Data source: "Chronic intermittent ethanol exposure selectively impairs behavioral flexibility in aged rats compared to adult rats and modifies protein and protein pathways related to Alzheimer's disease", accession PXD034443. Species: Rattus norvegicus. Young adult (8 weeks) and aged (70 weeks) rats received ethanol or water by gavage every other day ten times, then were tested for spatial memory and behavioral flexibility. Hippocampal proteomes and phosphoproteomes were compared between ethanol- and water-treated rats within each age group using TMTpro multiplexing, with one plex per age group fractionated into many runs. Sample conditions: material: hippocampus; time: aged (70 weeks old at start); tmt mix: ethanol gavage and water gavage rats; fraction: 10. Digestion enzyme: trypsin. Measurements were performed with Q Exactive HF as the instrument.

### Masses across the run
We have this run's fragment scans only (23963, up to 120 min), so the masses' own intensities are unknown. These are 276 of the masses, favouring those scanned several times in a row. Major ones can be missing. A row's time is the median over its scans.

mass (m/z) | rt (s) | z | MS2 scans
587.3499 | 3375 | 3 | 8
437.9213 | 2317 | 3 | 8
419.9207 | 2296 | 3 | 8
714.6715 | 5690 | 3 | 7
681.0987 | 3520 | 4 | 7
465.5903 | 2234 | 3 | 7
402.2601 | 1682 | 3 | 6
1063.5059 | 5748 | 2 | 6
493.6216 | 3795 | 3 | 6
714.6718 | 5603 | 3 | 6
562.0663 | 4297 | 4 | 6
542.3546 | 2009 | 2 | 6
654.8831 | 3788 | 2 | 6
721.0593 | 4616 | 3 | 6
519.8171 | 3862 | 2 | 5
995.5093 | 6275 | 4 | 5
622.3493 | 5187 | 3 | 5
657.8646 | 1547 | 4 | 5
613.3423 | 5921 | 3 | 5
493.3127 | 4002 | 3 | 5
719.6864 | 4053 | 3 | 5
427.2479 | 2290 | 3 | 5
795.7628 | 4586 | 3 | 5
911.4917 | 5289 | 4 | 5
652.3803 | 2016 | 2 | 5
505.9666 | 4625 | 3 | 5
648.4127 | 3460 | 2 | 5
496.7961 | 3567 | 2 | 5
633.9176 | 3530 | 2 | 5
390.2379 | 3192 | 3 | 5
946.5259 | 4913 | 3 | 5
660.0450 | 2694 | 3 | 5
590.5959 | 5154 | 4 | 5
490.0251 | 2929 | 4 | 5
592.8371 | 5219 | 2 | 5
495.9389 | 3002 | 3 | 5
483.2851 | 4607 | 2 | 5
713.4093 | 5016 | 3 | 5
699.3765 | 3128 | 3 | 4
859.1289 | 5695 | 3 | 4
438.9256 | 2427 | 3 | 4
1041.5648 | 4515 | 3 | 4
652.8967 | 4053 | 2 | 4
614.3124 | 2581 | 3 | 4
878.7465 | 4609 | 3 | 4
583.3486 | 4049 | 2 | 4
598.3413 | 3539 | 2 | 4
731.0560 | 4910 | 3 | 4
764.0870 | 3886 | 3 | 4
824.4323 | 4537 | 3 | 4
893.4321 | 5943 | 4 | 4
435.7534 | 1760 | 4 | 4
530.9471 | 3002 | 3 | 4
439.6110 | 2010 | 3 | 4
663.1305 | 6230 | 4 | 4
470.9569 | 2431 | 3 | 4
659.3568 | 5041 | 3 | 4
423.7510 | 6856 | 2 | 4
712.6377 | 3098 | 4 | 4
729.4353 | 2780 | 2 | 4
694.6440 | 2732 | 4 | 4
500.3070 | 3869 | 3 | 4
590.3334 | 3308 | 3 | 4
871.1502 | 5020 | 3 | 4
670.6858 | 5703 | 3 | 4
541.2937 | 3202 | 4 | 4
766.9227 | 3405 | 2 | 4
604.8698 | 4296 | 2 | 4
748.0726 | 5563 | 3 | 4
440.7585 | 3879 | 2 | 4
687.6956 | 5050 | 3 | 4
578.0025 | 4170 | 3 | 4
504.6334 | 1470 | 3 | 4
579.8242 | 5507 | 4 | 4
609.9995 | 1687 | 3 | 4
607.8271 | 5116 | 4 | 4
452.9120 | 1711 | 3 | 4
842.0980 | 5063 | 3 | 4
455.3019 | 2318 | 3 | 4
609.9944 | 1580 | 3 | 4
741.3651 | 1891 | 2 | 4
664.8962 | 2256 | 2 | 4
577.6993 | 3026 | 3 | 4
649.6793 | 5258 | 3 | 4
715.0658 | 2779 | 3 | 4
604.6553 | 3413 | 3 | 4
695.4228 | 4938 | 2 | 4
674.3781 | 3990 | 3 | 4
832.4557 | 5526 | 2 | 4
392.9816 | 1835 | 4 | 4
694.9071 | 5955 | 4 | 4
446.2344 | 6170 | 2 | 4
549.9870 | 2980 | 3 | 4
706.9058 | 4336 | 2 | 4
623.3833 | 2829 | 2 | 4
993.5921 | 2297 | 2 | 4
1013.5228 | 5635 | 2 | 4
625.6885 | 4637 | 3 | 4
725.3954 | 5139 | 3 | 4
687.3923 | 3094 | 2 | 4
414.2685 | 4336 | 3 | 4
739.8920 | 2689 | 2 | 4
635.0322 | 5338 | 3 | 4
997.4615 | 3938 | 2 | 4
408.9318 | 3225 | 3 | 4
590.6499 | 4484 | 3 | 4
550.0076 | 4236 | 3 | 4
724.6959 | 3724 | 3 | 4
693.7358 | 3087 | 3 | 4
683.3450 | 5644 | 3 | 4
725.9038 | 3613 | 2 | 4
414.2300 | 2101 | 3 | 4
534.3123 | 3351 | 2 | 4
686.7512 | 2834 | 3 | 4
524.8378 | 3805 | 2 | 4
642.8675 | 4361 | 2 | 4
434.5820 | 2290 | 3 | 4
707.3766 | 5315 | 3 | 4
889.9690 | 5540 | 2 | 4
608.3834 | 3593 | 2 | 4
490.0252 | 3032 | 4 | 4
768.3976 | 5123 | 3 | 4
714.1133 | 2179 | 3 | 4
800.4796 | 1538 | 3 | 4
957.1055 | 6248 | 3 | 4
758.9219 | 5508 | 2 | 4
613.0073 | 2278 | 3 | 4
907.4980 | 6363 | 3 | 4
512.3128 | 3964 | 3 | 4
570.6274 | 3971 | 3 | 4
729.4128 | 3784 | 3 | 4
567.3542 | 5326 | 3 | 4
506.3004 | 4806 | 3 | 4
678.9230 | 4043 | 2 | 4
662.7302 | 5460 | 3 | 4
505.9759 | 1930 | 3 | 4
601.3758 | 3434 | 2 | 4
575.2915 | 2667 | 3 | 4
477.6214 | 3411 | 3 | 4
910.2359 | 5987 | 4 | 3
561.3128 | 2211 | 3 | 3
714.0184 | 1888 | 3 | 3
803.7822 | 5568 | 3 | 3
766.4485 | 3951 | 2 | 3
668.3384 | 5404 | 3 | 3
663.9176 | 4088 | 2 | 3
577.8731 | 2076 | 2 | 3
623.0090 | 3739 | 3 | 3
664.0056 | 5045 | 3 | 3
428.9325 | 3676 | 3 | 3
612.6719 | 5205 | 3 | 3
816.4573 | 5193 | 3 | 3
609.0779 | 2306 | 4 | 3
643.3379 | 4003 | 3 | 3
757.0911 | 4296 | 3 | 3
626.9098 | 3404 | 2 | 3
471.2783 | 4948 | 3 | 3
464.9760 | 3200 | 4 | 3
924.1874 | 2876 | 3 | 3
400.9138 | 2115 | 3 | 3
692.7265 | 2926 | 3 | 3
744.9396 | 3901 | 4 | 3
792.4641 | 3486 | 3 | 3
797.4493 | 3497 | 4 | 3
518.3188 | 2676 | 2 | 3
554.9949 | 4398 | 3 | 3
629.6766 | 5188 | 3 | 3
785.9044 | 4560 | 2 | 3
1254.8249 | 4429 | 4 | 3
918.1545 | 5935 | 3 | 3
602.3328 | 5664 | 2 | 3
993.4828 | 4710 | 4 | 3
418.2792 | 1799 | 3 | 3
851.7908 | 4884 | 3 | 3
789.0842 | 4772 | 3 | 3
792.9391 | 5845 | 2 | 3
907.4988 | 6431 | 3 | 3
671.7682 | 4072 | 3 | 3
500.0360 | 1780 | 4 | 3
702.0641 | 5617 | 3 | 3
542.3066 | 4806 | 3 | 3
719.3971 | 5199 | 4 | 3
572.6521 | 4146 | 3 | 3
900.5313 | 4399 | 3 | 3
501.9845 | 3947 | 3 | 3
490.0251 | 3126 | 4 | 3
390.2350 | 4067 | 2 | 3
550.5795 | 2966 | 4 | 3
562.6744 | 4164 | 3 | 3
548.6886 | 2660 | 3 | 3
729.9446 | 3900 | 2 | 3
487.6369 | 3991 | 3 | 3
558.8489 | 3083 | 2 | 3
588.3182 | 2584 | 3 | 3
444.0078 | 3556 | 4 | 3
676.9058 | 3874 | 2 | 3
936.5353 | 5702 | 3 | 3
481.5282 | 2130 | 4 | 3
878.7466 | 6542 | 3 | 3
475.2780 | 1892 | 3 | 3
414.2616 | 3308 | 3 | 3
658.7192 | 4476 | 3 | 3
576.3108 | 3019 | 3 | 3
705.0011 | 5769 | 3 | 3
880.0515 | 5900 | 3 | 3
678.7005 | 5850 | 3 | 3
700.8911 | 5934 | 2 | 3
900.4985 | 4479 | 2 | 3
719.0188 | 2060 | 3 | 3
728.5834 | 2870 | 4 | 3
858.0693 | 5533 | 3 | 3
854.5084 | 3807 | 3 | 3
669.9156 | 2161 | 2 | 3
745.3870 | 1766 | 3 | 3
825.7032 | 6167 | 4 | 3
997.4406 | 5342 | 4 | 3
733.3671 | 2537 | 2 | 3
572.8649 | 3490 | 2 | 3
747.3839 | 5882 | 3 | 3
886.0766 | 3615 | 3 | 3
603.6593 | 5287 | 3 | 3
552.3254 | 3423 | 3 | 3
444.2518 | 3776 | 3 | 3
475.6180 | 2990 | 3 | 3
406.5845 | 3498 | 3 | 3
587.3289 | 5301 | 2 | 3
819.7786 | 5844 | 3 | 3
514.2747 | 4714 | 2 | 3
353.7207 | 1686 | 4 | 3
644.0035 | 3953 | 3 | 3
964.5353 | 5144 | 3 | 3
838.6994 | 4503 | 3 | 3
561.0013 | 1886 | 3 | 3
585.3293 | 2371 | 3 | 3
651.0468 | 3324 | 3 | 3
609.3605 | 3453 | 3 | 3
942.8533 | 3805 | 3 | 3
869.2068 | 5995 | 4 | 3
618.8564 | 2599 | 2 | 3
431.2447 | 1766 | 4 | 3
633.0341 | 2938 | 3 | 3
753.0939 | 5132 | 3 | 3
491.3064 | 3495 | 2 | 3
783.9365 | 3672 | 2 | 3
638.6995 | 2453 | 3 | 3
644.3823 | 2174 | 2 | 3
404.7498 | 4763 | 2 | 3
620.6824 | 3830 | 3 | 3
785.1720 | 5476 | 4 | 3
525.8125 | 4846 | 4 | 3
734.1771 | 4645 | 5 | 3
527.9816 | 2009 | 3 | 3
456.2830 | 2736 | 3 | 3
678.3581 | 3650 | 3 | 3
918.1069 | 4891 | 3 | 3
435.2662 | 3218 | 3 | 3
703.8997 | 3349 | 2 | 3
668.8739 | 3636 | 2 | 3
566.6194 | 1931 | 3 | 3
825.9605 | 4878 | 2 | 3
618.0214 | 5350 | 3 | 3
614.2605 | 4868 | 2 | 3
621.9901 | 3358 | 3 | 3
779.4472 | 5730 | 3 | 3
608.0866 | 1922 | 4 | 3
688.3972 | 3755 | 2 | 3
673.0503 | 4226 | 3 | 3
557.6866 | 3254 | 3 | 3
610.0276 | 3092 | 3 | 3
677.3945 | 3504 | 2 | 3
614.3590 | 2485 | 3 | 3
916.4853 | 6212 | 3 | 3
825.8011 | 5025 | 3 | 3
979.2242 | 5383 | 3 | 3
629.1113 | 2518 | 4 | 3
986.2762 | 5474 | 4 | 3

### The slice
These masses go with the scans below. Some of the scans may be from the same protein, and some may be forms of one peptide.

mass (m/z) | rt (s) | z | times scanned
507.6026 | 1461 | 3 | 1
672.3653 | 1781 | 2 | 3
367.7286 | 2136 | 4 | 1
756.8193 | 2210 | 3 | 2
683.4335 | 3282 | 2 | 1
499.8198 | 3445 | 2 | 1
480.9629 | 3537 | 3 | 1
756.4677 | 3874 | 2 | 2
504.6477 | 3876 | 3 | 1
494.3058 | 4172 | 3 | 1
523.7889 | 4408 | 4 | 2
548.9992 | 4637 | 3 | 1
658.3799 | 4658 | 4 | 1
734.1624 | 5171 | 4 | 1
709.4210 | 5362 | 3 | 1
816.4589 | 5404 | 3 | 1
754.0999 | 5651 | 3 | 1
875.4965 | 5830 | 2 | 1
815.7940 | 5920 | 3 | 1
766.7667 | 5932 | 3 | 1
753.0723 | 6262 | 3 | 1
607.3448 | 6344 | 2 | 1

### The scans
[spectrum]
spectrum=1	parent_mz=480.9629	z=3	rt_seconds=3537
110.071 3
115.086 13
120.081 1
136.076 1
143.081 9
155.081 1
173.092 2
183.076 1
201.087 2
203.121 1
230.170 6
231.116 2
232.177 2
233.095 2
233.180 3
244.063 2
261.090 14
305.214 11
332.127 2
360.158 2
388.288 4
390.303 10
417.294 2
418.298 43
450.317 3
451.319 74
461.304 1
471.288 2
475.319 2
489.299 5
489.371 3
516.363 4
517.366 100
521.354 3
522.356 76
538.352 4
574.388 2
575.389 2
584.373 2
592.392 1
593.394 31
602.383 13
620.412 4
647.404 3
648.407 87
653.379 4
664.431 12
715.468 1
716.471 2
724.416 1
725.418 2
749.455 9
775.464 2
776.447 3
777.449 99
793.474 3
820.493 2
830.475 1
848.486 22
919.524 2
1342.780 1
What each peak is:
  451.319 y1 +K[+304.2071]
  522.356 y2 +A
  593.394 y3 +A
  664.431 y4 +A
  793.474 y5 +E
  418.298 b1 +[+304.2071]-I
  517.366 b2 +V
  648.407 b3 +M
  777.449 b4 +E
  848.486 b5 +A
  919.524 b6 +A
  647.404 y4-NH3
  775.464 y5-H2O
  776.447 y5-NH3
  830.475 b5-H2O
  390.303 a1
  489.371 a2
  620.412 a3
  749.455 a4
  820.493 a5
  115.086 internal AA-CO
  143.081 internal AA
  173.092 internal EA-CO
  183.076 internal EA-H2O
  201.087 internal EA
  203.121 internal VM-CO
  231.116 internal VM
  233.095 internal ME-CO
  261.090 internal ME
  332.127 internal MEA
  360.158 internal VME
  305.214 intact tag
Proposed peptide: [+304.2071]-IVMEAAAK[+304.2071]
Conf.: very strong
Source protein: Aldehyde dehydrogenase family 3 member A2 (Aldh3a2, A0A8I6AF13)

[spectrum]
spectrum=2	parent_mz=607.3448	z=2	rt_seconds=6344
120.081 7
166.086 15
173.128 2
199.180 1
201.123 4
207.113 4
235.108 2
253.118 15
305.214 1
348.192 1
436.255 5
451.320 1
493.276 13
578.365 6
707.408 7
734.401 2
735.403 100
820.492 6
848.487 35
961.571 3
What each peak is:
  166.086 y1 +F
  253.118 y2 +S
  436.255 b1 +[+304.2071]-M
  493.276 b2 +G
  735.403 b4 +IE
  848.487 b5 +I
  961.571 b6 +L
  235.108 y2-H2O
  348.192 y3-H2O
  578.365 a3
  707.408 a4
  820.492 a5
  173.128 internal LS-CO
  201.123 internal LS
  120.081 imm. F
  305.214 intact tag
Proposed peptide: [+304.2071]-MGIEILSF
Conf.: very strong
Source protein: Flotillin-2 (Flot2, Q9Z2S9)

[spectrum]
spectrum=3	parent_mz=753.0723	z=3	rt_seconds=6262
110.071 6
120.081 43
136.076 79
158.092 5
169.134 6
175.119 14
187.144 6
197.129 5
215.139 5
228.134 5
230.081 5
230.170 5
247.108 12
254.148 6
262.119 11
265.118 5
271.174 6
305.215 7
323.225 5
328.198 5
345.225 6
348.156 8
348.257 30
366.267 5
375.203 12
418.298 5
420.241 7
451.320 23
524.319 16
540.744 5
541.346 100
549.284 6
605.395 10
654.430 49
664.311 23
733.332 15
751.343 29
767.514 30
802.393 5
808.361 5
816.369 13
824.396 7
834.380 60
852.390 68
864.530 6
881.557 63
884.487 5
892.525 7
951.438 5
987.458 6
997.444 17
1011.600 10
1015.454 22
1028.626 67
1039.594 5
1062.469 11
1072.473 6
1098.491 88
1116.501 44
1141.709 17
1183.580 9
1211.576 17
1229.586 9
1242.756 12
What each peak is:
  175.119 y1 +R
  345.225 y3 +GL
  541.346 y5 +PV
  271.174 y5²⁺
  654.430 y6 +I
  767.514 y7 +L
  881.557 y8 +N
  1028.626 y9 +F
  1141.709 y10 +L
  1242.756 y11 +T
  420.241 b1 +[+304.2071]-D
  549.284 b2 +E
  664.311 b3 +D
  751.343 b4 +S
  852.390 b5 +T
  1015.454 b6 +Y
  1116.501 b7 +T
  1229.586 b8 +L
  158.092 y1-NH3
  328.198 y3-NH3
  524.319 y5-NH3
  864.530 y8-NH3
  1011.600 y9-NH3
  733.332 b4-H2O
  834.380 b5-H2O
  997.444 b6-H2O
  1098.491 b7-H2O
  1211.576 b8-H2O
  824.396 a5
  987.458 a6
  169.134 internal PV-CO
  187.144 internal TL-CO
  197.129 internal PV
  215.139 internal TL
  228.134 internal NL
  247.108 internal TY-H2O
  254.148 internal PVG
  262.119 internal FN
  265.118 internal TY
  375.203 internal LFN
  120.081 imm. F
  136.076 imm. Y
  305.215 intact tag
Proposed peptide: [+304.2071]-DEDSTYTLFNLIPVGLR
Conf.: very strong
Source protein: Fibroblast growth factor 13 (Fgf13, Q9ERW3)

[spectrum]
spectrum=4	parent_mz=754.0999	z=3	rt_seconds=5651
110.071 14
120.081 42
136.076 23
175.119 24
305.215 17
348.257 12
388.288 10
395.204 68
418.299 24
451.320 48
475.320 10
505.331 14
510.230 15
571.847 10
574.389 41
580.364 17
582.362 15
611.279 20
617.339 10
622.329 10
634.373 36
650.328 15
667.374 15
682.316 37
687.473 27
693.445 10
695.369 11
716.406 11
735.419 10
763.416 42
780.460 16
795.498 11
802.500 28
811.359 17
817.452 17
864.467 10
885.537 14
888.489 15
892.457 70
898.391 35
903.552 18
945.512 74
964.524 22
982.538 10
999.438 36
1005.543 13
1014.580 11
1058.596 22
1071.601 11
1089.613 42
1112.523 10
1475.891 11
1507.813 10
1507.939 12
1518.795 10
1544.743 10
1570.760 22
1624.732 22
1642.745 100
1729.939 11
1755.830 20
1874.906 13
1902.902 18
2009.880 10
What each peak is:
  175.119 y1 +R
  617.339 y5
  716.406 y6 +V
  817.452 y7 +T
  888.489 y8 +A
  945.512 y9 +G
  1058.596 y10 +L
  475.320 b2 +[+304.2071]-VA
  574.389 b3 +V
  687.473 b4 +I
  802.500 b5 +D
  903.552 b6 +T
  1089.613 b8 +EG
  885.537 b6-H2O
  1014.580 b7-H2O
  1071.601 b8-H2O
  305.215 intact tag
Proposed peptide: [+304.2071]-VAVIDTEGLLGATVNLSQR
Conf.: very strong
Source protein: Zinc finger FYVE domain-containing protein 1 (Zfyve1, D4A3T4)

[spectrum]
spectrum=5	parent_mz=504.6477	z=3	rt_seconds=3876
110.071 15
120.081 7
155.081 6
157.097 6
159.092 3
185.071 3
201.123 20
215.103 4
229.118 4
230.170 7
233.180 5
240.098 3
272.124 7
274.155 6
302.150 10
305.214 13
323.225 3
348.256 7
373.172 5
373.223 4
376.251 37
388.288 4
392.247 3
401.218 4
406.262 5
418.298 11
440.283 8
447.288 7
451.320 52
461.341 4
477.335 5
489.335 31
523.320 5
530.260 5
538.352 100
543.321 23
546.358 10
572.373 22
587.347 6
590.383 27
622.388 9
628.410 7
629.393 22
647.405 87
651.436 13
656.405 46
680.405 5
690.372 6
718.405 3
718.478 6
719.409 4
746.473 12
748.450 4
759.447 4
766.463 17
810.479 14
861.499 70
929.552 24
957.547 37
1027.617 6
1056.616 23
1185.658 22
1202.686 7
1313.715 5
What each peak is:
  451.320 y1 +K[+304.2071]
  538.352 y2 +S
  651.436 y3 +L
  766.463 y4 +D
  376.251 b1 +[+304.2071]-A
  489.335 b2 +L
  590.383 b3 +T
  647.405 b4 +G
  746.473 b5 +V
  861.499 b6 +D
  748.450 y4-H2O
  572.373 b3-H2O
  629.393 b4-H2O
  348.256 a1
  461.341 a2
  718.478 a5
  157.097 internal GV
  201.123 internal LS
  215.103 internal VD
  229.118 internal DL
  272.124 internal GVD
  373.172 internal TGVD
  305.214 intact tag
Proposed peptide: [+304.2071]-ALTGVDLSK[+304.2071]
Conf.: very strong
Source protein: Flotillin-2 (Flot2, Q9Z2S9)

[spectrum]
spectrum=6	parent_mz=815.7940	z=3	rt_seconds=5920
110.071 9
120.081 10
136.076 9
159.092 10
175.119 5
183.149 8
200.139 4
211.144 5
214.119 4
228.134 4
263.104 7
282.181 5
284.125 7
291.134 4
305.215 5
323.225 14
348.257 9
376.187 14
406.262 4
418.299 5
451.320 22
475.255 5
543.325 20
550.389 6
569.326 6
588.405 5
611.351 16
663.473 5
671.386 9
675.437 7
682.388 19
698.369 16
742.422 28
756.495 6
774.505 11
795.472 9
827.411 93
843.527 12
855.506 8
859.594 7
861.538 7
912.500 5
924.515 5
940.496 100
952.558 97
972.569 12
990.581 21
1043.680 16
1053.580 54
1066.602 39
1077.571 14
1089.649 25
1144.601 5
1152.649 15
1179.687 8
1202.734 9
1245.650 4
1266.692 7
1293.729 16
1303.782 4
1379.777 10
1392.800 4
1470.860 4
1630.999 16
What each peak is:
  175.119 y1 +R
  543.325 y5
  671.386 y6 +Q
  742.422 y7 +A
  855.506 y8 +I
  952.558 y9 +P
  1066.602 y10 +N
  1179.687 y11 +L
  1293.729 y12 +N
  1392.800 y13 +V
  406.262 b1 +[+304.2071]-T
  569.326 b2 +Y
  698.369 b3 +E
  827.411 b4 +E
  940.496 b5 +L
  1053.580 b6 +L
  1152.649 b7 +V
  1266.692 b8 +N
  1379.777 b9 +L
  912.500 a5
  183.149 internal PI-CO
  200.139 internal NL-CO
  211.144 internal PI
  214.119 internal VN
  228.134 internal NL
  282.181 internal PIA
  136.076 imm. Y
  305.215 intact tag
Proposed peptide: [+304.2071]-TYEELLVNLNPIAQPLASR
Conf.: very strong
Source protein: H/ACA ribonucleoprotein complex subunit 2 (Nhp2, A6HE60)

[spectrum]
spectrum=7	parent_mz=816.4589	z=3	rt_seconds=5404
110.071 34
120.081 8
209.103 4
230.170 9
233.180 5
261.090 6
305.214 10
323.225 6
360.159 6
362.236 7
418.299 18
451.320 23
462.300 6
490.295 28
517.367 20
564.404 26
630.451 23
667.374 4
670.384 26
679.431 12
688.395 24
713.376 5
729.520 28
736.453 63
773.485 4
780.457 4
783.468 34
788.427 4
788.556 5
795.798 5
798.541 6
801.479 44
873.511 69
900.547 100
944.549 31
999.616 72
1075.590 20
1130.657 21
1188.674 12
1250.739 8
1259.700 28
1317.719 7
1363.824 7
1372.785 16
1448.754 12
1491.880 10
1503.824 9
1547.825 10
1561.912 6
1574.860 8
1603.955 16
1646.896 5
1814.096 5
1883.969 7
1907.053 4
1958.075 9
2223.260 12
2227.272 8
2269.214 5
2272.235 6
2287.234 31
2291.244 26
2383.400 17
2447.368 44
What each peak is:
  451.320 y1 +K[+304.2071]
  564.404 y2 +L
  679.431 y3 +D
  736.453 y4 +G
  873.511 y5 +H
  944.549 y6 +A
  1075.590 y7 +M
  1188.674 y8 +L
  1317.719 y9 +E
  1448.754 y10 +M
  1547.825 y11 +V
  1646.896 y12 +V
  1958.075 y15 +PTL
  362.236 b1 +[+304.2071]-G
  490.295 b2 +Q
  688.395 b4 +PT
  801.479 b5 +L
  900.547 b6 +V
  999.616 b7 +V
  1130.657 b8 +M
  1259.700 b9 +E
  1372.785 b10 +L
  1503.824 b11 +M
  1574.860 b12 +A
  1883.969 b15 +HGD
  670.384 b4-H2O
  783.468 b5-H2O
  462.300 a2
  773.485 a5
  2447.368 p
  209.103 internal AH
  261.090 internal ME
  360.159 internal VME
  110.071 imm. H
  305.214 intact tag
Proposed peptide: [+304.2071]-GQPTLVVMELMAHGDLK[+304.2071]
Conf.: very strong
Source protein: Insulin receptor (Insr, P15127)

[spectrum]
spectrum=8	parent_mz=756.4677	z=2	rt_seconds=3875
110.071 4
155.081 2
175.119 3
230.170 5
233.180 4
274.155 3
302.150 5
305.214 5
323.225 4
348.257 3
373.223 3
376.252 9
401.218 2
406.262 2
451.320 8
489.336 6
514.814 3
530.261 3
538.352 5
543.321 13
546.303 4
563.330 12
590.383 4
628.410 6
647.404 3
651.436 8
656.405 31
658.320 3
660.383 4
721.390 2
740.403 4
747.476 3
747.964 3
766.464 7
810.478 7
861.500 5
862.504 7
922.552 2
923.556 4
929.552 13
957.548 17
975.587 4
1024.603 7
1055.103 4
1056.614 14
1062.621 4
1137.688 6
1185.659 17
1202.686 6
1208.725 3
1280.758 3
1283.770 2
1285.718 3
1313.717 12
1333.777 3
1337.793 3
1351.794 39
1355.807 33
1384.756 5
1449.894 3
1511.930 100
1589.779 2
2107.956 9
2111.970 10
The same neutral mass as scan 5, in a different charge state and at about the same time. Shared peaks include that scan's b2, b3, b4, b6, y1, y2, y3 and y4.
What each peak is:
  451.320 y1 +K[+304.2071]
  538.352 y2 +S
  651.436 y3 +L
  766.464 y4 +D
  922.552 y6 +GV
  376.252 b1 +[+304.2071]-A
  489.336 b2 +L
  590.383 b3 +T
  647.404 b4 +G
  861.500 b6 +VD
  348.257 a1
  1511.930 p
  305.214 intact tag
Proposed peptide: [+304.2071]-ALTGVDLSK[+304.2071]
Conf.: strong
Source protein: Flotillin-2 (Flot2, Q9Z2S9)

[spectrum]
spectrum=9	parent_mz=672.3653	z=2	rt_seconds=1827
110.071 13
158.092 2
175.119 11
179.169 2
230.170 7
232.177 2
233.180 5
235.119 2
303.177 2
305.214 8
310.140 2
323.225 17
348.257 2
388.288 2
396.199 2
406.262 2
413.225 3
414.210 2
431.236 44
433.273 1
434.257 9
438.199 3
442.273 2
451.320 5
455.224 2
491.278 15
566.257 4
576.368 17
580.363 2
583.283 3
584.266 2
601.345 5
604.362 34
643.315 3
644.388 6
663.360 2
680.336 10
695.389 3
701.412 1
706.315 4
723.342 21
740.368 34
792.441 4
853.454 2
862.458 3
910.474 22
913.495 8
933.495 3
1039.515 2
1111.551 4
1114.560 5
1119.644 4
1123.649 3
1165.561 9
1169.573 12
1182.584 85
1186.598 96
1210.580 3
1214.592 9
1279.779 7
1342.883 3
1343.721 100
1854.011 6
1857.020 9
What each peak is:
  175.119 y1 +R
  303.177 y2 +Q
  431.236 y3 +Q
  643.315 y5 +PD
  740.368 y6 +P
  853.454 y7 +I
  910.474 y8 +G
  434.257 b1 +[+304.2071]-E
  491.278 b2 +G
  604.362 b3 +I
  701.412 b4 +P
  913.495 b6 +PD
  158.092 y1-NH3
  413.225 y3-H2O
  414.210 y3-NH3
  723.342 y6-NH3
  406.262 a1
  576.368 a3
  663.360 p-H2O²⁺
  1343.721 p
  310.140 internal PPD
  438.199 internal PPDQ
  566.257 internal PPDQQ
  305.214 intact tag
Proposed peptide: [+304.2071]-EGIPPDQQR
Conf.: very strong
Source protein: Ubiquitin-ribosomal protein eS31 fusion protein (Rps27a, P62982) (or a close relative)

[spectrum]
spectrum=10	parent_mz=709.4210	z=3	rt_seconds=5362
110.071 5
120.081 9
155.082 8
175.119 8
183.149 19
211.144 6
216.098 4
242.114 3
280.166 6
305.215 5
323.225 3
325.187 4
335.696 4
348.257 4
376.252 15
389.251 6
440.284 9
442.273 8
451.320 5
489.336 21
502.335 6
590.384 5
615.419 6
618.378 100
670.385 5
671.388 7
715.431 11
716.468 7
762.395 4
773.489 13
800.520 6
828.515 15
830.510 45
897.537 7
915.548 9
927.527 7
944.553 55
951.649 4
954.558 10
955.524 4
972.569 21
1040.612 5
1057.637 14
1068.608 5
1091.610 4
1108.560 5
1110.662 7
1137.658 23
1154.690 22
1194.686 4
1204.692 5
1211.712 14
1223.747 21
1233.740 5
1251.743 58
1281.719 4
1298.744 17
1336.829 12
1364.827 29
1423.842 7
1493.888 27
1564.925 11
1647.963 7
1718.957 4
What each peak is:
  175.119 y1 +R
  389.251 y3 +TI
  502.335 y4 +L
  615.419 y5 +L
  716.468 y6 +T
  773.489 y7 +G
  830.510 y8 +G
  944.553 y9 +N
  1057.637 y10 +L
  1154.690 y11 +P
  1211.712 y12 +G
  1298.744 y13 +S
  376.252 b1 +[+304.2071]-A
  489.336 b2 +I
  618.378 b3 +E
  715.431 b4 +P
  828.515 b5 +L
  915.548 b6 +S
  972.569 b7 +G
  927.527 y9-NH3
  1040.612 y10-NH3
  1137.658 y11-NH3
  1194.686 y12-NH3
  1281.719 y13-NH3
  897.537 b6-H2O
  954.558 b7-H2O
  348.257 a1
  590.384 a3
  800.520 a5
  155.082 internal GP
  183.149 internal PL-CO
  211.144 internal PL
  216.098 internal GGT
  242.114 internal SGP
  325.187 internal PLN
  305.215 intact tag
Proposed peptide: [+304.2071]-AIEPLSGPLNGGTLLTIR
Conf.: very strong
Source protein: Plexin-D1 (Plxnd1, D4AA77)

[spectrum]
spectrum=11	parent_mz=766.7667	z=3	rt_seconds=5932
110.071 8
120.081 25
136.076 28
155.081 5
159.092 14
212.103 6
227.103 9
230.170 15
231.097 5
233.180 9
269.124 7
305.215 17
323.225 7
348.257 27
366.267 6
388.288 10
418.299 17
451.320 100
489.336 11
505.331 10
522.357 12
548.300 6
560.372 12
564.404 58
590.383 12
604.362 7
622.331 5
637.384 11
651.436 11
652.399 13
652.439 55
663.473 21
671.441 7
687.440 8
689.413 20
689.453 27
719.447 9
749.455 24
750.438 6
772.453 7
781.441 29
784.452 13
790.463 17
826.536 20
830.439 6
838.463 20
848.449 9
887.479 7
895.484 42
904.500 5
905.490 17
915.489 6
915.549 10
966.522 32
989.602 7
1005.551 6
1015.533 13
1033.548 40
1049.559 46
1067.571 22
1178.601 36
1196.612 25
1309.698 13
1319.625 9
What each peak is:
  451.320 y1 +K[+304.2071]
  564.404 y2 +L
  663.473 y3 +V
  826.536 y4 +Y
  989.602 y5 +Y
  505.331 b2 +[+304.2071]-SI
  652.399 b3 +F
  781.441 b4 +E
  838.463 b5 +G
  895.484 b6 +G
  966.522 b7 +A
  1067.571 b8 +T
  1196.612 b9 +E
  1309.698 b10 +L
  1049.559 b8-H2O
  1178.601 b9-H2O
  231.097 internal TE
  120.081 imm. F
  136.076 imm. Y
  305.215 intact tag
Proposed peptide: [+304.2071]-SIFEGGATELYYVLK[+304.2071]
Conf.: very strong
Source protein: Ldb1 protein (Ldb1, B2RYF3)

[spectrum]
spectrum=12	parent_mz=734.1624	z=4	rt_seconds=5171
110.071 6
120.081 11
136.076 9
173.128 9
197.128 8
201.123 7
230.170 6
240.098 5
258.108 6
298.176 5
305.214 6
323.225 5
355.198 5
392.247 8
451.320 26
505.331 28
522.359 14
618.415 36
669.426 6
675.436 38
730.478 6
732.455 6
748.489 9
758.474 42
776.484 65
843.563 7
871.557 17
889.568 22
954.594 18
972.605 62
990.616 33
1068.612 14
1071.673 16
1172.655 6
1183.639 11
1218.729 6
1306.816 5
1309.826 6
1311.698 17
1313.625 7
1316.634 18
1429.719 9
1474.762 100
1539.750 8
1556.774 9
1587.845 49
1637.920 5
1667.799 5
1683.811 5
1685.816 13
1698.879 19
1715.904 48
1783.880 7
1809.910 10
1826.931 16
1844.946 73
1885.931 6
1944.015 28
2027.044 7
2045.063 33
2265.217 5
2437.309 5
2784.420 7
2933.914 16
What each peak is:
  451.320 y1 +K[+304.2071]
  522.359 y2 +A
  669.426 y3 +F
  1068.612 y6 +RDQ
  1183.639 y7 +D
  1311.698 y8 +Q
  1474.762 y9 +Y
  1587.845 y10 +I
  1715.904 y11 +Q
  1844.946 y12 +E
  1944.015 y13 +V
  2045.063 y14 +T
  392.247 b1 +[+304.2071]-S
  505.331 b2 +I
  618.415 b3 +L
  675.436 b4 +G
  776.484 b5 +T
  889.568 b6 +L
  990.616 b7 +T
  1218.729 b9 +VE
  2265.217 b17
  1698.879 y11-NH3
  1826.931 y12-H2O
  2027.044 y14-H2O
  758.474 b5-H2O
  871.557 b6-H2O
  972.605 b7-H2O
  1071.673 b8-H2O
  748.489 a5
  173.128 internal TV-CO
  201.123 internal TV
  240.098 internal EQ-H2O
  258.108 internal EQ
  120.081 imm. F
  136.076 imm. Y
  305.214 intact tag
Proposed peptide: [+304.2071]-SILGTLTVEQIYQDRDQFAK[+304.2071]
Conf.: very strong
Source protein: Flotillin-2 (Flot2, Q9Z2S9)

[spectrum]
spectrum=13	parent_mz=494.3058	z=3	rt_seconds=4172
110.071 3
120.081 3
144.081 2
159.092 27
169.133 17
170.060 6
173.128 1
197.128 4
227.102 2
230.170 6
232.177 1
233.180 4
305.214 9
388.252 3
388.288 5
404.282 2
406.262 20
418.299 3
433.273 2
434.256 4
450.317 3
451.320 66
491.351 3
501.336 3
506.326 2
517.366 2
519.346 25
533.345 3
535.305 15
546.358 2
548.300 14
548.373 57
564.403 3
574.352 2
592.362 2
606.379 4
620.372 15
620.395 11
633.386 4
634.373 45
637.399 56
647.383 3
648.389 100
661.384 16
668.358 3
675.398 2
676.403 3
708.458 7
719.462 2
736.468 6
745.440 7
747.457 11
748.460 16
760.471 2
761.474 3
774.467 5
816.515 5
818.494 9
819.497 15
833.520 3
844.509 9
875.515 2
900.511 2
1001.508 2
What each peak is:
  451.320 y1 +K[+304.2071]
  637.399 y2 +W
  736.468 y3 +V
  833.520 y4 +P
  406.262 b1 +[+304.2071]-T
  519.346 b2 +L
  648.389 b3 +E
  745.440 b4 +P
  844.509 b5 +V
  620.372 y2-NH3
  501.336 b2-H2O
  491.351 a2
  620.395 a3
  816.515 a5
  169.133 internal PV-CO
  197.128 internal PV
  227.102 internal EP
  159.092 imm. W
  305.214 intact tag
Proposed peptide: [+304.2071]-TLEPVWK[+304.2071]
Conf.: very strong
Source protein: Rab11 family-interacting protein 2 (Rab11fip2, A0A8I6A8W0)

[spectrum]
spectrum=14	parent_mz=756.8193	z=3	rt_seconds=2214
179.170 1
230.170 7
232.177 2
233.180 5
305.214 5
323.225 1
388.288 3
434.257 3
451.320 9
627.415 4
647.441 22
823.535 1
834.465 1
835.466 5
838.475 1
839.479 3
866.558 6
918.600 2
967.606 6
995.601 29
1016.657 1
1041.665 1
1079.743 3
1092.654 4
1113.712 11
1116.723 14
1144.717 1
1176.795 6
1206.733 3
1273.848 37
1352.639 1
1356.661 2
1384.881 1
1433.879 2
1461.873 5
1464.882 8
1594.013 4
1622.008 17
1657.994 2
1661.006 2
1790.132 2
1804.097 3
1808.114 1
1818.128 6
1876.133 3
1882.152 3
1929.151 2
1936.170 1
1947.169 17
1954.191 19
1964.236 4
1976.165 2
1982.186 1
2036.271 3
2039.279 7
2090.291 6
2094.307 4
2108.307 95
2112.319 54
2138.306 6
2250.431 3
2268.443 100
What each peak is:
  451.320 y1 +K[+304.2071]
  647.441 y3 +PV
  1079.743 y4 +K[+304.2071]
  1176.795 y5 +P
  1273.848 y6 +P
  434.257 b1 +[+304.2071]-E
  866.558 b2 +K[+304.2071]
  995.601 b3 +E
  1092.654 b4 +P
  1622.008 b6 +PK[+304.2071]
  1818.128 b8 +PV
  1384.881 y7-H2O
  967.606 a3
  1594.013 a6
  1790.132 a8
  2268.443 p
  627.415 internal PPK[+304.2071]
  823.535 internal PPK[+304.2071]PV
  305.214 intact tag
Proposed peptide: [+304.2071]-EK[+304.2071]EPPK[+304.2071]PVK[+304.2071]
Conf.: very strong
Source protein: Uncharacterized protein (Ppp2r5c, A0A8I6AR89)

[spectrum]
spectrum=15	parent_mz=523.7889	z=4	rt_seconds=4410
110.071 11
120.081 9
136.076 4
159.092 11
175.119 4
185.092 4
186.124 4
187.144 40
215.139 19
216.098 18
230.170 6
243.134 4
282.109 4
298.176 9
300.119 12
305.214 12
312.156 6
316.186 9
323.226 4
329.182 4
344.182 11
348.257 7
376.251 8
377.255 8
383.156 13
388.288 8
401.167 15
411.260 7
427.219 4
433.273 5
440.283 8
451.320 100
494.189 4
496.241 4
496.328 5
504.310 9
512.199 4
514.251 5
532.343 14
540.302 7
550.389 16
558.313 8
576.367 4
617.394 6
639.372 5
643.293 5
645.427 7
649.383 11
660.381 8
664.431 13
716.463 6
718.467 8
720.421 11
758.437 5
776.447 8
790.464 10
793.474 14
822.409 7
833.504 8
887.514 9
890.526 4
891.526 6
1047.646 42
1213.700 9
What each peak is:
  451.320 y1 +K[+304.2071]
  550.389 y2 +V
  664.431 y3 +N
  793.474 y4 +E
  504.310 y6²⁺ +TI
  215.139 b2 +TI
  316.186 b3 +T
  558.313 b5 +LE
  776.447 y4-NH3
  298.176 b3-H2O
  411.260 b4-H2O
  540.302 b5-H2O
  639.372 b6-H2O
  187.144 a2
  282.109 internal PSD-H2O
  300.119 internal PSD
  344.182 internal TLE
  401.167 internal PSDT
  514.251 internal PSDTI
  643.293 internal PSDTIE
  305.214 intact tag
Proposed peptide: TITLEVEPSDTIENVK[+304.2071]
Conf.: very strong
Source protein: Ubiquitin-ribosomal protein eS31 fusion protein (Rps27a, P62982) (or a close relative)

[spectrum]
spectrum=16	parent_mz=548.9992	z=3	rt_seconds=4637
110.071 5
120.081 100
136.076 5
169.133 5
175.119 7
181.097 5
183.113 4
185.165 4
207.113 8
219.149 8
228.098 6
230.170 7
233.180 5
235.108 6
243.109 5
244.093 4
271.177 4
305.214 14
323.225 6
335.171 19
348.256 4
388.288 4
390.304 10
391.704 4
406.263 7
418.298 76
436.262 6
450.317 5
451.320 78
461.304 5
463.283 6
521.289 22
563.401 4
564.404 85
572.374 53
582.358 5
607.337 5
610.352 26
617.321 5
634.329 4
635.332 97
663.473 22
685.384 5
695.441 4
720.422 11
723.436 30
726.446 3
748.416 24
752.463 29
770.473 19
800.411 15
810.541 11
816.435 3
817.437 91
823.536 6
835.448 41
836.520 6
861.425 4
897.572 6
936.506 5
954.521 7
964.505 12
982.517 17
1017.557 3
What each peak is:
  451.320 y1 +K[+304.2071]
  564.404 y2 +L
  663.473 y3 +V
  810.541 y4 +F
  897.572 y5 +S
  406.263 b1 +[+304.2071]-T
  521.289 b2 +D
  635.332 b3 +N
  748.416 b4 +I
  835.448 b5 +S
  982.517 b6 +F
  617.321 b3-H2O
  817.437 b5-H2O
  964.505 b6-H2O
  607.337 a3
  720.422 a4
  954.521 a6
  207.113 internal SF-CO
  235.108 internal SF
  120.081 imm. F
  305.214 intact tag
Proposed peptide: [+304.2071]-TDNISFVLK[+304.2071]
Conf.: very strong
Source protein: Tyrosine-protein kinase (Jak1, A6JRN2)

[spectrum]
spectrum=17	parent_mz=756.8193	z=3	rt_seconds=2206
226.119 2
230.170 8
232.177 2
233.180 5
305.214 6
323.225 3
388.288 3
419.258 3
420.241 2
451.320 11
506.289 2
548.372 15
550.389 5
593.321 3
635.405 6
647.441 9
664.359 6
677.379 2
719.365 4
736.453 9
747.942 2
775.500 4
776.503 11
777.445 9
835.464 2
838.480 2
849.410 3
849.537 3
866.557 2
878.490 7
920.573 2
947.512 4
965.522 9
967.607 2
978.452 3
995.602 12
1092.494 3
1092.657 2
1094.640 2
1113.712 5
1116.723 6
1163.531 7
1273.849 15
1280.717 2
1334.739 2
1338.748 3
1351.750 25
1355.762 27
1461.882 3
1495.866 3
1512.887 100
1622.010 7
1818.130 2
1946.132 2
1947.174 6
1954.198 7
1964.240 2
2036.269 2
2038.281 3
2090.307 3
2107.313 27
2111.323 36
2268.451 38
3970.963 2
Same precursor as scan 14 and at about the same time. Recurring here: scan 14's b2, b3, b4, b6, b8, y1, y3 and y6.
What each peak is:
  451.320 y1 +K[+304.2071]
  550.389 y2 +V
  647.441 y3 +P
  1273.849 y6 +PPK[+304.2071]
  866.557 b2 +[+304.2071]-EK[+304.2071]
  995.602 b3 +E
  1092.657 b4 +P
  1622.010 b6 +PK[+304.2071]
  1818.130 b8 +PV
  849.537 b2-NH3
  967.607 a3
  2268.451 p
  305.214 intact tag
Proposed peptide: [+304.2071]-EK[+304.2071]EPPK[+304.2071]PVK[+304.2071]
Conf.: strong
Source protein: Uncharacterized protein (Ppp2r5c, A0A8I6AR89)

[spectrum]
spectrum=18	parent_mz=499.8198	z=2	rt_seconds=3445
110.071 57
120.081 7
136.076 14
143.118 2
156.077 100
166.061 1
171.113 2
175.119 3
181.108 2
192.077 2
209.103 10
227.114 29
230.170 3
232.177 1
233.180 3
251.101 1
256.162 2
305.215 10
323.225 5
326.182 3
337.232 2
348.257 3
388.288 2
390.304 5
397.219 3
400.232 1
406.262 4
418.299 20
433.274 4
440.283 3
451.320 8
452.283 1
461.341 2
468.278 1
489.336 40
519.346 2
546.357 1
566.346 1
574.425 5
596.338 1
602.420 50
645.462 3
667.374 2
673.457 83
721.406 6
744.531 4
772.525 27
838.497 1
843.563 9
What each peak is:
  156.077 y1 +H
  227.114 y2 +A
  326.182 y3 +V
  397.219 y4 +A
  418.299 b1 +[+304.2071]-L
  489.336 b2 +A
  602.420 b3 +I
  673.457 b4 +A
  772.525 b5 +V
  843.563 b6 +A
  209.103 y2-H2O
  390.304 a1
  461.341 a2
  574.425 a3
  645.462 a4
  744.531 a5
  143.118 internal AV-CO
  171.113 internal AV
  110.071 imm. H
  305.215 intact tag
Proposed peptide: [+304.2071]-LAIAVAH
Conf.: very strong
Source protein: Leucine-rich repeat-containing protein 73 (Lrrc73, Q587K4)

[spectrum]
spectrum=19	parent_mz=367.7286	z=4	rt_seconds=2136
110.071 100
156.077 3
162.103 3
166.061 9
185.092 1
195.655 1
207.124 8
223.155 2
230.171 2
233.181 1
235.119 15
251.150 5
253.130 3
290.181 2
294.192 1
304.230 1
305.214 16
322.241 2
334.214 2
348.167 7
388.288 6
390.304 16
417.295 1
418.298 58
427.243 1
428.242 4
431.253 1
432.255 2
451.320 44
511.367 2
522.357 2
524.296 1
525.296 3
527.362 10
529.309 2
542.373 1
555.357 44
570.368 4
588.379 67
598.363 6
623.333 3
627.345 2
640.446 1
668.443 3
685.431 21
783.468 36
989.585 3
What each peak is:
  451.320 y1 +K[+304.2071]
  588.379 y2 +H
  685.431 y3 +P
  418.298 b1 +[+304.2071]-I
  555.357 b2 +H
  668.443 b3 +L
  783.468 b4 +D
  570.368 y2-H2O
  390.304 a1
  527.362 a2
  640.446 a3
  207.124 internal PH-CO
  223.155 internal HL-CO
  235.119 internal PH
  251.150 internal HL
  110.071 imm. H
  305.214 intact tag
Proposed peptide: [+304.2071]-IHLDPHK[+304.2071]
Conf.: very strong
Source protein: Autophagy related 2A (Atg2a, A0A8I6A310)

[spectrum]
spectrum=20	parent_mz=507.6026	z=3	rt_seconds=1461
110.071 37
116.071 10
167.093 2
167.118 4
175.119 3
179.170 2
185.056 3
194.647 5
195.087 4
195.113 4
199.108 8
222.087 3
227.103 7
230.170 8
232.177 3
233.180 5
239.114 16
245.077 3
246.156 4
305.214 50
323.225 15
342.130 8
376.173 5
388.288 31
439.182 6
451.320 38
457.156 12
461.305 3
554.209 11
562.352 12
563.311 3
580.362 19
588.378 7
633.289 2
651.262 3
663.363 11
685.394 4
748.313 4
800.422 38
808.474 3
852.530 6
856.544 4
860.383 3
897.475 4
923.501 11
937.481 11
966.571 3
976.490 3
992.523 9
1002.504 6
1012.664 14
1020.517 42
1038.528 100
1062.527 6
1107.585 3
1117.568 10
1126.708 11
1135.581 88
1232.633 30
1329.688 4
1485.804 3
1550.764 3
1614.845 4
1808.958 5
What each peak is: none made
Proposed peptide: no confident match

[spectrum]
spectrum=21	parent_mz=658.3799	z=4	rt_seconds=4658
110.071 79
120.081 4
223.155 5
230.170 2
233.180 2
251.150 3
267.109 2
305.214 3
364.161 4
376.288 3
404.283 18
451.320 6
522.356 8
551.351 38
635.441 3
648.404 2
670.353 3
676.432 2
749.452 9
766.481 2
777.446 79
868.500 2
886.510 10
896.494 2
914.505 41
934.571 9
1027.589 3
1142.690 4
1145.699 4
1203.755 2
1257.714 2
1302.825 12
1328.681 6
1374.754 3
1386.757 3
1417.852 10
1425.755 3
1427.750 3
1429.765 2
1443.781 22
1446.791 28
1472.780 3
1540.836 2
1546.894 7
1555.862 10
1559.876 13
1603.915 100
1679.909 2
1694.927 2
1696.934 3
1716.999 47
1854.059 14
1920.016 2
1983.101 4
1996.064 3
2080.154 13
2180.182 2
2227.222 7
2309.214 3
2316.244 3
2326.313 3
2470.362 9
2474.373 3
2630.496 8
What each peak is:
  451.320 y1 +K[+304.2071]
  522.356 y2 +A
  635.441 y3 +L
  766.481 y4 +M
  934.571 y6 +PA
  1203.755 y8 +LR
  1302.825 y9 +V
  1417.852 y10 +D
  1546.894 y11 +E
  1603.915 y12 +G
  1716.999 y13 +I
  1854.059 y14 +H
  1983.101 y15 +E
  2080.154 y16 +P
  2227.222 y17 +F
  404.283 b1 +[+304.2071]-V
  551.351 b2 +F
  648.404 b3 +P
  777.446 b4 +E
  914.505 b5 +H
  1027.589 b6 +I
  1328.681 b9 +GED
  1427.750 b10 +V
  1540.836 b11 +L
  1696.934 b12 +R
  1996.064 b15 +PAM
  2180.182 b17 +LA
  749.452 y4-NH3
  896.494 b5-H2O
  1679.909 b12-NH3
  376.288 a1
  886.510 a5
  2630.496 p
  223.155 internal HI-CO
  251.150 internal HI
  267.109 internal EH
  364.161 internal PEH
  110.071 imm. H
  120.081 imm. F
  305.214 intact tag
Proposed peptide: [+304.2071]-VFPEHIGEDVLRPAMLAK[+304.2071]
Conf.: very strong
Source protein: KIF-binding protein (Kifbp, Q4G074)

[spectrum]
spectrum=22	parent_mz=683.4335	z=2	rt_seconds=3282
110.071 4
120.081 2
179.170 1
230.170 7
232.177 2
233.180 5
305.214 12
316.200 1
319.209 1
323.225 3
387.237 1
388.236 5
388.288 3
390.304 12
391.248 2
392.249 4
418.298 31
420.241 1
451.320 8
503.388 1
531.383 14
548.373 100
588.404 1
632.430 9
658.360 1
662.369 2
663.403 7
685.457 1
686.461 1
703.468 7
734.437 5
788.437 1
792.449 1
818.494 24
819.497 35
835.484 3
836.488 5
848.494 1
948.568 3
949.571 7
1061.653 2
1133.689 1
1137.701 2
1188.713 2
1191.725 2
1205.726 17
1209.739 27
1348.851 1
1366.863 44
What each peak is:
  451.320 y1 +K[+304.2071]
  548.373 y2 +P
  663.403 y3 +D
  734.437 y4 +A
  835.484 y5 +T
  948.568 y6 +I
  418.298 b1 +[+304.2071]-I
  531.383 b2 +I
  632.430 b3 +T
  703.468 b4 +A
  818.494 b5 +D
  685.457 b4-H2O
  390.304 a1
  503.388 a2
  305.214 intact tag
Proposed peptide: [+304.2071]-IITADPK[+304.2071]
Conf.: very strong
Source protein: KIF-binding protein (Kifbp, Q4G074)

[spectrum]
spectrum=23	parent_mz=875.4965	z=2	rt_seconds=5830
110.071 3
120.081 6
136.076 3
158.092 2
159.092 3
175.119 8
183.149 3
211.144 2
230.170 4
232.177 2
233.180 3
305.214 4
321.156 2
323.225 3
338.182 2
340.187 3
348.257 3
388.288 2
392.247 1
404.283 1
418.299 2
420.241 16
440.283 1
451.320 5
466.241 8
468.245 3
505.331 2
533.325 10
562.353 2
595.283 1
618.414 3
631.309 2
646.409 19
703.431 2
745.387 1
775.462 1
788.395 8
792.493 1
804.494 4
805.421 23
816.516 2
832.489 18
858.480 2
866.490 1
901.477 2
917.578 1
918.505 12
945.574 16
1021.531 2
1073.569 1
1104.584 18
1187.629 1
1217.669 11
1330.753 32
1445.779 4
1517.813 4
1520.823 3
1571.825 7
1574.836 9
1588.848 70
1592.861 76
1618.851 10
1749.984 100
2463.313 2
What each peak is:
  175.119 y1 +R
  338.182 y2 +Y
  466.241 y3 +Q
  595.283 y4 +E
  805.421 y6 +PI
  918.505 y7 +L
  1104.584 y8 +W
  1217.669 y9 +L
  1330.753 y10 +L
  420.241 b1 +[+304.2071]-D
  533.325 b2 +L
  646.409 b3 +L
  832.489 b4 +W
  945.574 b5 +L
  158.092 y1-NH3
  321.156 y2-NH3
  788.395 y6-NH3
  901.477 y7-NH3
  392.247 a1
  505.331 a2
  618.414 a3
  804.494 a4
  917.578 a5
  866.490 p-H2O²⁺
  1749.984 p
  340.187 internal PIE
  468.245 internal PIEQ
  631.309 internal PIEQY
  136.076 imm. Y
  159.092 imm. W
  305.214 intact tag
Proposed peptide: [+304.2071]-DLLWLPIEQYR
Conf.: very strong
Source protein: Autophagy related 2A (Atg2a, A0A8I6A310)

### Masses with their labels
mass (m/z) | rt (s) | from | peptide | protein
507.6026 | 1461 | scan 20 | unassigned | -
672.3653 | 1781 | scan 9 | [+304.2071]-EGIPPDQQR | Rps27a (or a close relative)
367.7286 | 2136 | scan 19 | [+304.2071]-IHLDPHK[+304.2071] | Atg2a
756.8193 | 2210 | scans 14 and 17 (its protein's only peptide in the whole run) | [+304.2071]-EK[+304.2071]EPPK[+304.2071]PVK[+304.2071] | Ppp2r5c (rests on one peptide)
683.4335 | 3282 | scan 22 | [+304.2071]-IITADPK[+304.2071] | Kifbp
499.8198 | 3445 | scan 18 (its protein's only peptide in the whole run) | [+304.2071]-LAIAVAH | Lrrc73 (rests on one peptide)
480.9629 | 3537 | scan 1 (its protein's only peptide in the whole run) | [+304.2071]-IVMEAAAK[+304.2071] | Aldh3a2 (rests on one peptide)
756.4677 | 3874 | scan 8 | [+304.2071]-ALTGVDLSK[+304.2071] | Flot2
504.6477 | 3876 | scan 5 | [+304.2071]-ALTGVDLSK[+304.2071] | Flot2
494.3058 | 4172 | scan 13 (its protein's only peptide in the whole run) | [+304.2071]-TLEPVWK[+304.2071] | Rab11fip2 (rests on one peptide)
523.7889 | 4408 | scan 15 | TITLEVEPSDTIENVK[+304.2071] | Rps27a (or a close relative)
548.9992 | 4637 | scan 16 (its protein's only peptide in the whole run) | [+304.2071]-TDNISFVLK[+304.2071] | Jak1 (rests on one peptide)
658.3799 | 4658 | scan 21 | [+304.2071]-VFPEHIGEDVLRPAMLAK[+304.2071] | Kifbp
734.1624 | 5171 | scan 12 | [+304.2071]-SILGTLTVEQIYQDRDQFAK[+304.2071] | Flot2
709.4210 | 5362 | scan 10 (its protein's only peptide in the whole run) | [+304.2071]-AIEPLSGPLNGGTLLTIR | Plxnd1 (rests on one peptide)
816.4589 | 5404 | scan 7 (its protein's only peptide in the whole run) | [+304.2071]-GQPTLVVMELMAHGDLK[+304.2071] | Insr (rests on one peptide)
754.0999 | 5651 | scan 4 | [+304.2071]-VAVIDTEGLLGATVNLSQR | Zfyve1
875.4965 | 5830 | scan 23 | [+304.2071]-DLLWLPIEQYR | Atg2a
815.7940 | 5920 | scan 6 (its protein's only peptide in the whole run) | [+304.2071]-TYEELLVNLNPIAQPLASR | Nhp2 (rests on one peptide)
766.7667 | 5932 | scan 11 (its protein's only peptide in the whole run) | [+304.2071]-SIFEGGATELYYVLK[+304.2071] | Ldb1 (rests on one peptide)
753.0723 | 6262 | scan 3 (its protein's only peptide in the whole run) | [+304.2071]-DEDSTYTLFNLIPVGLR | Fgf13 (rests on one peptide)
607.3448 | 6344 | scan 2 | [+304.2071]-MGIEILSF | Flot2

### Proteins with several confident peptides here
- Scans 2, 5, 8 and 12: 3 peptides of Flotillin-2 (Flot2, Q9Z2S9). These scans cover residues 113-132, 145-152 and 408-416 of its 428 residues.
- Scans 9 and 15: 2 peptides of Ubiquitin-ribosomal protein eS31 fusion protein (Rps27a, P62982). These scans cover residues 12-27 and 34-42 of its 156 residues. Each could also come from a close relative.
- Scans 19 and 23: 2 peptides of Autophagy related 2A (Atg2a, A0A8I6A310). These scans cover residues 1060-1066 and 1769-1779 of its 1944 residues.
- Scans 21 and 22: 2 peptides of KIF-binding protein (Kifbp, Q4G074). These scans cover residues 526-543 and 553-559 of its 617 residues.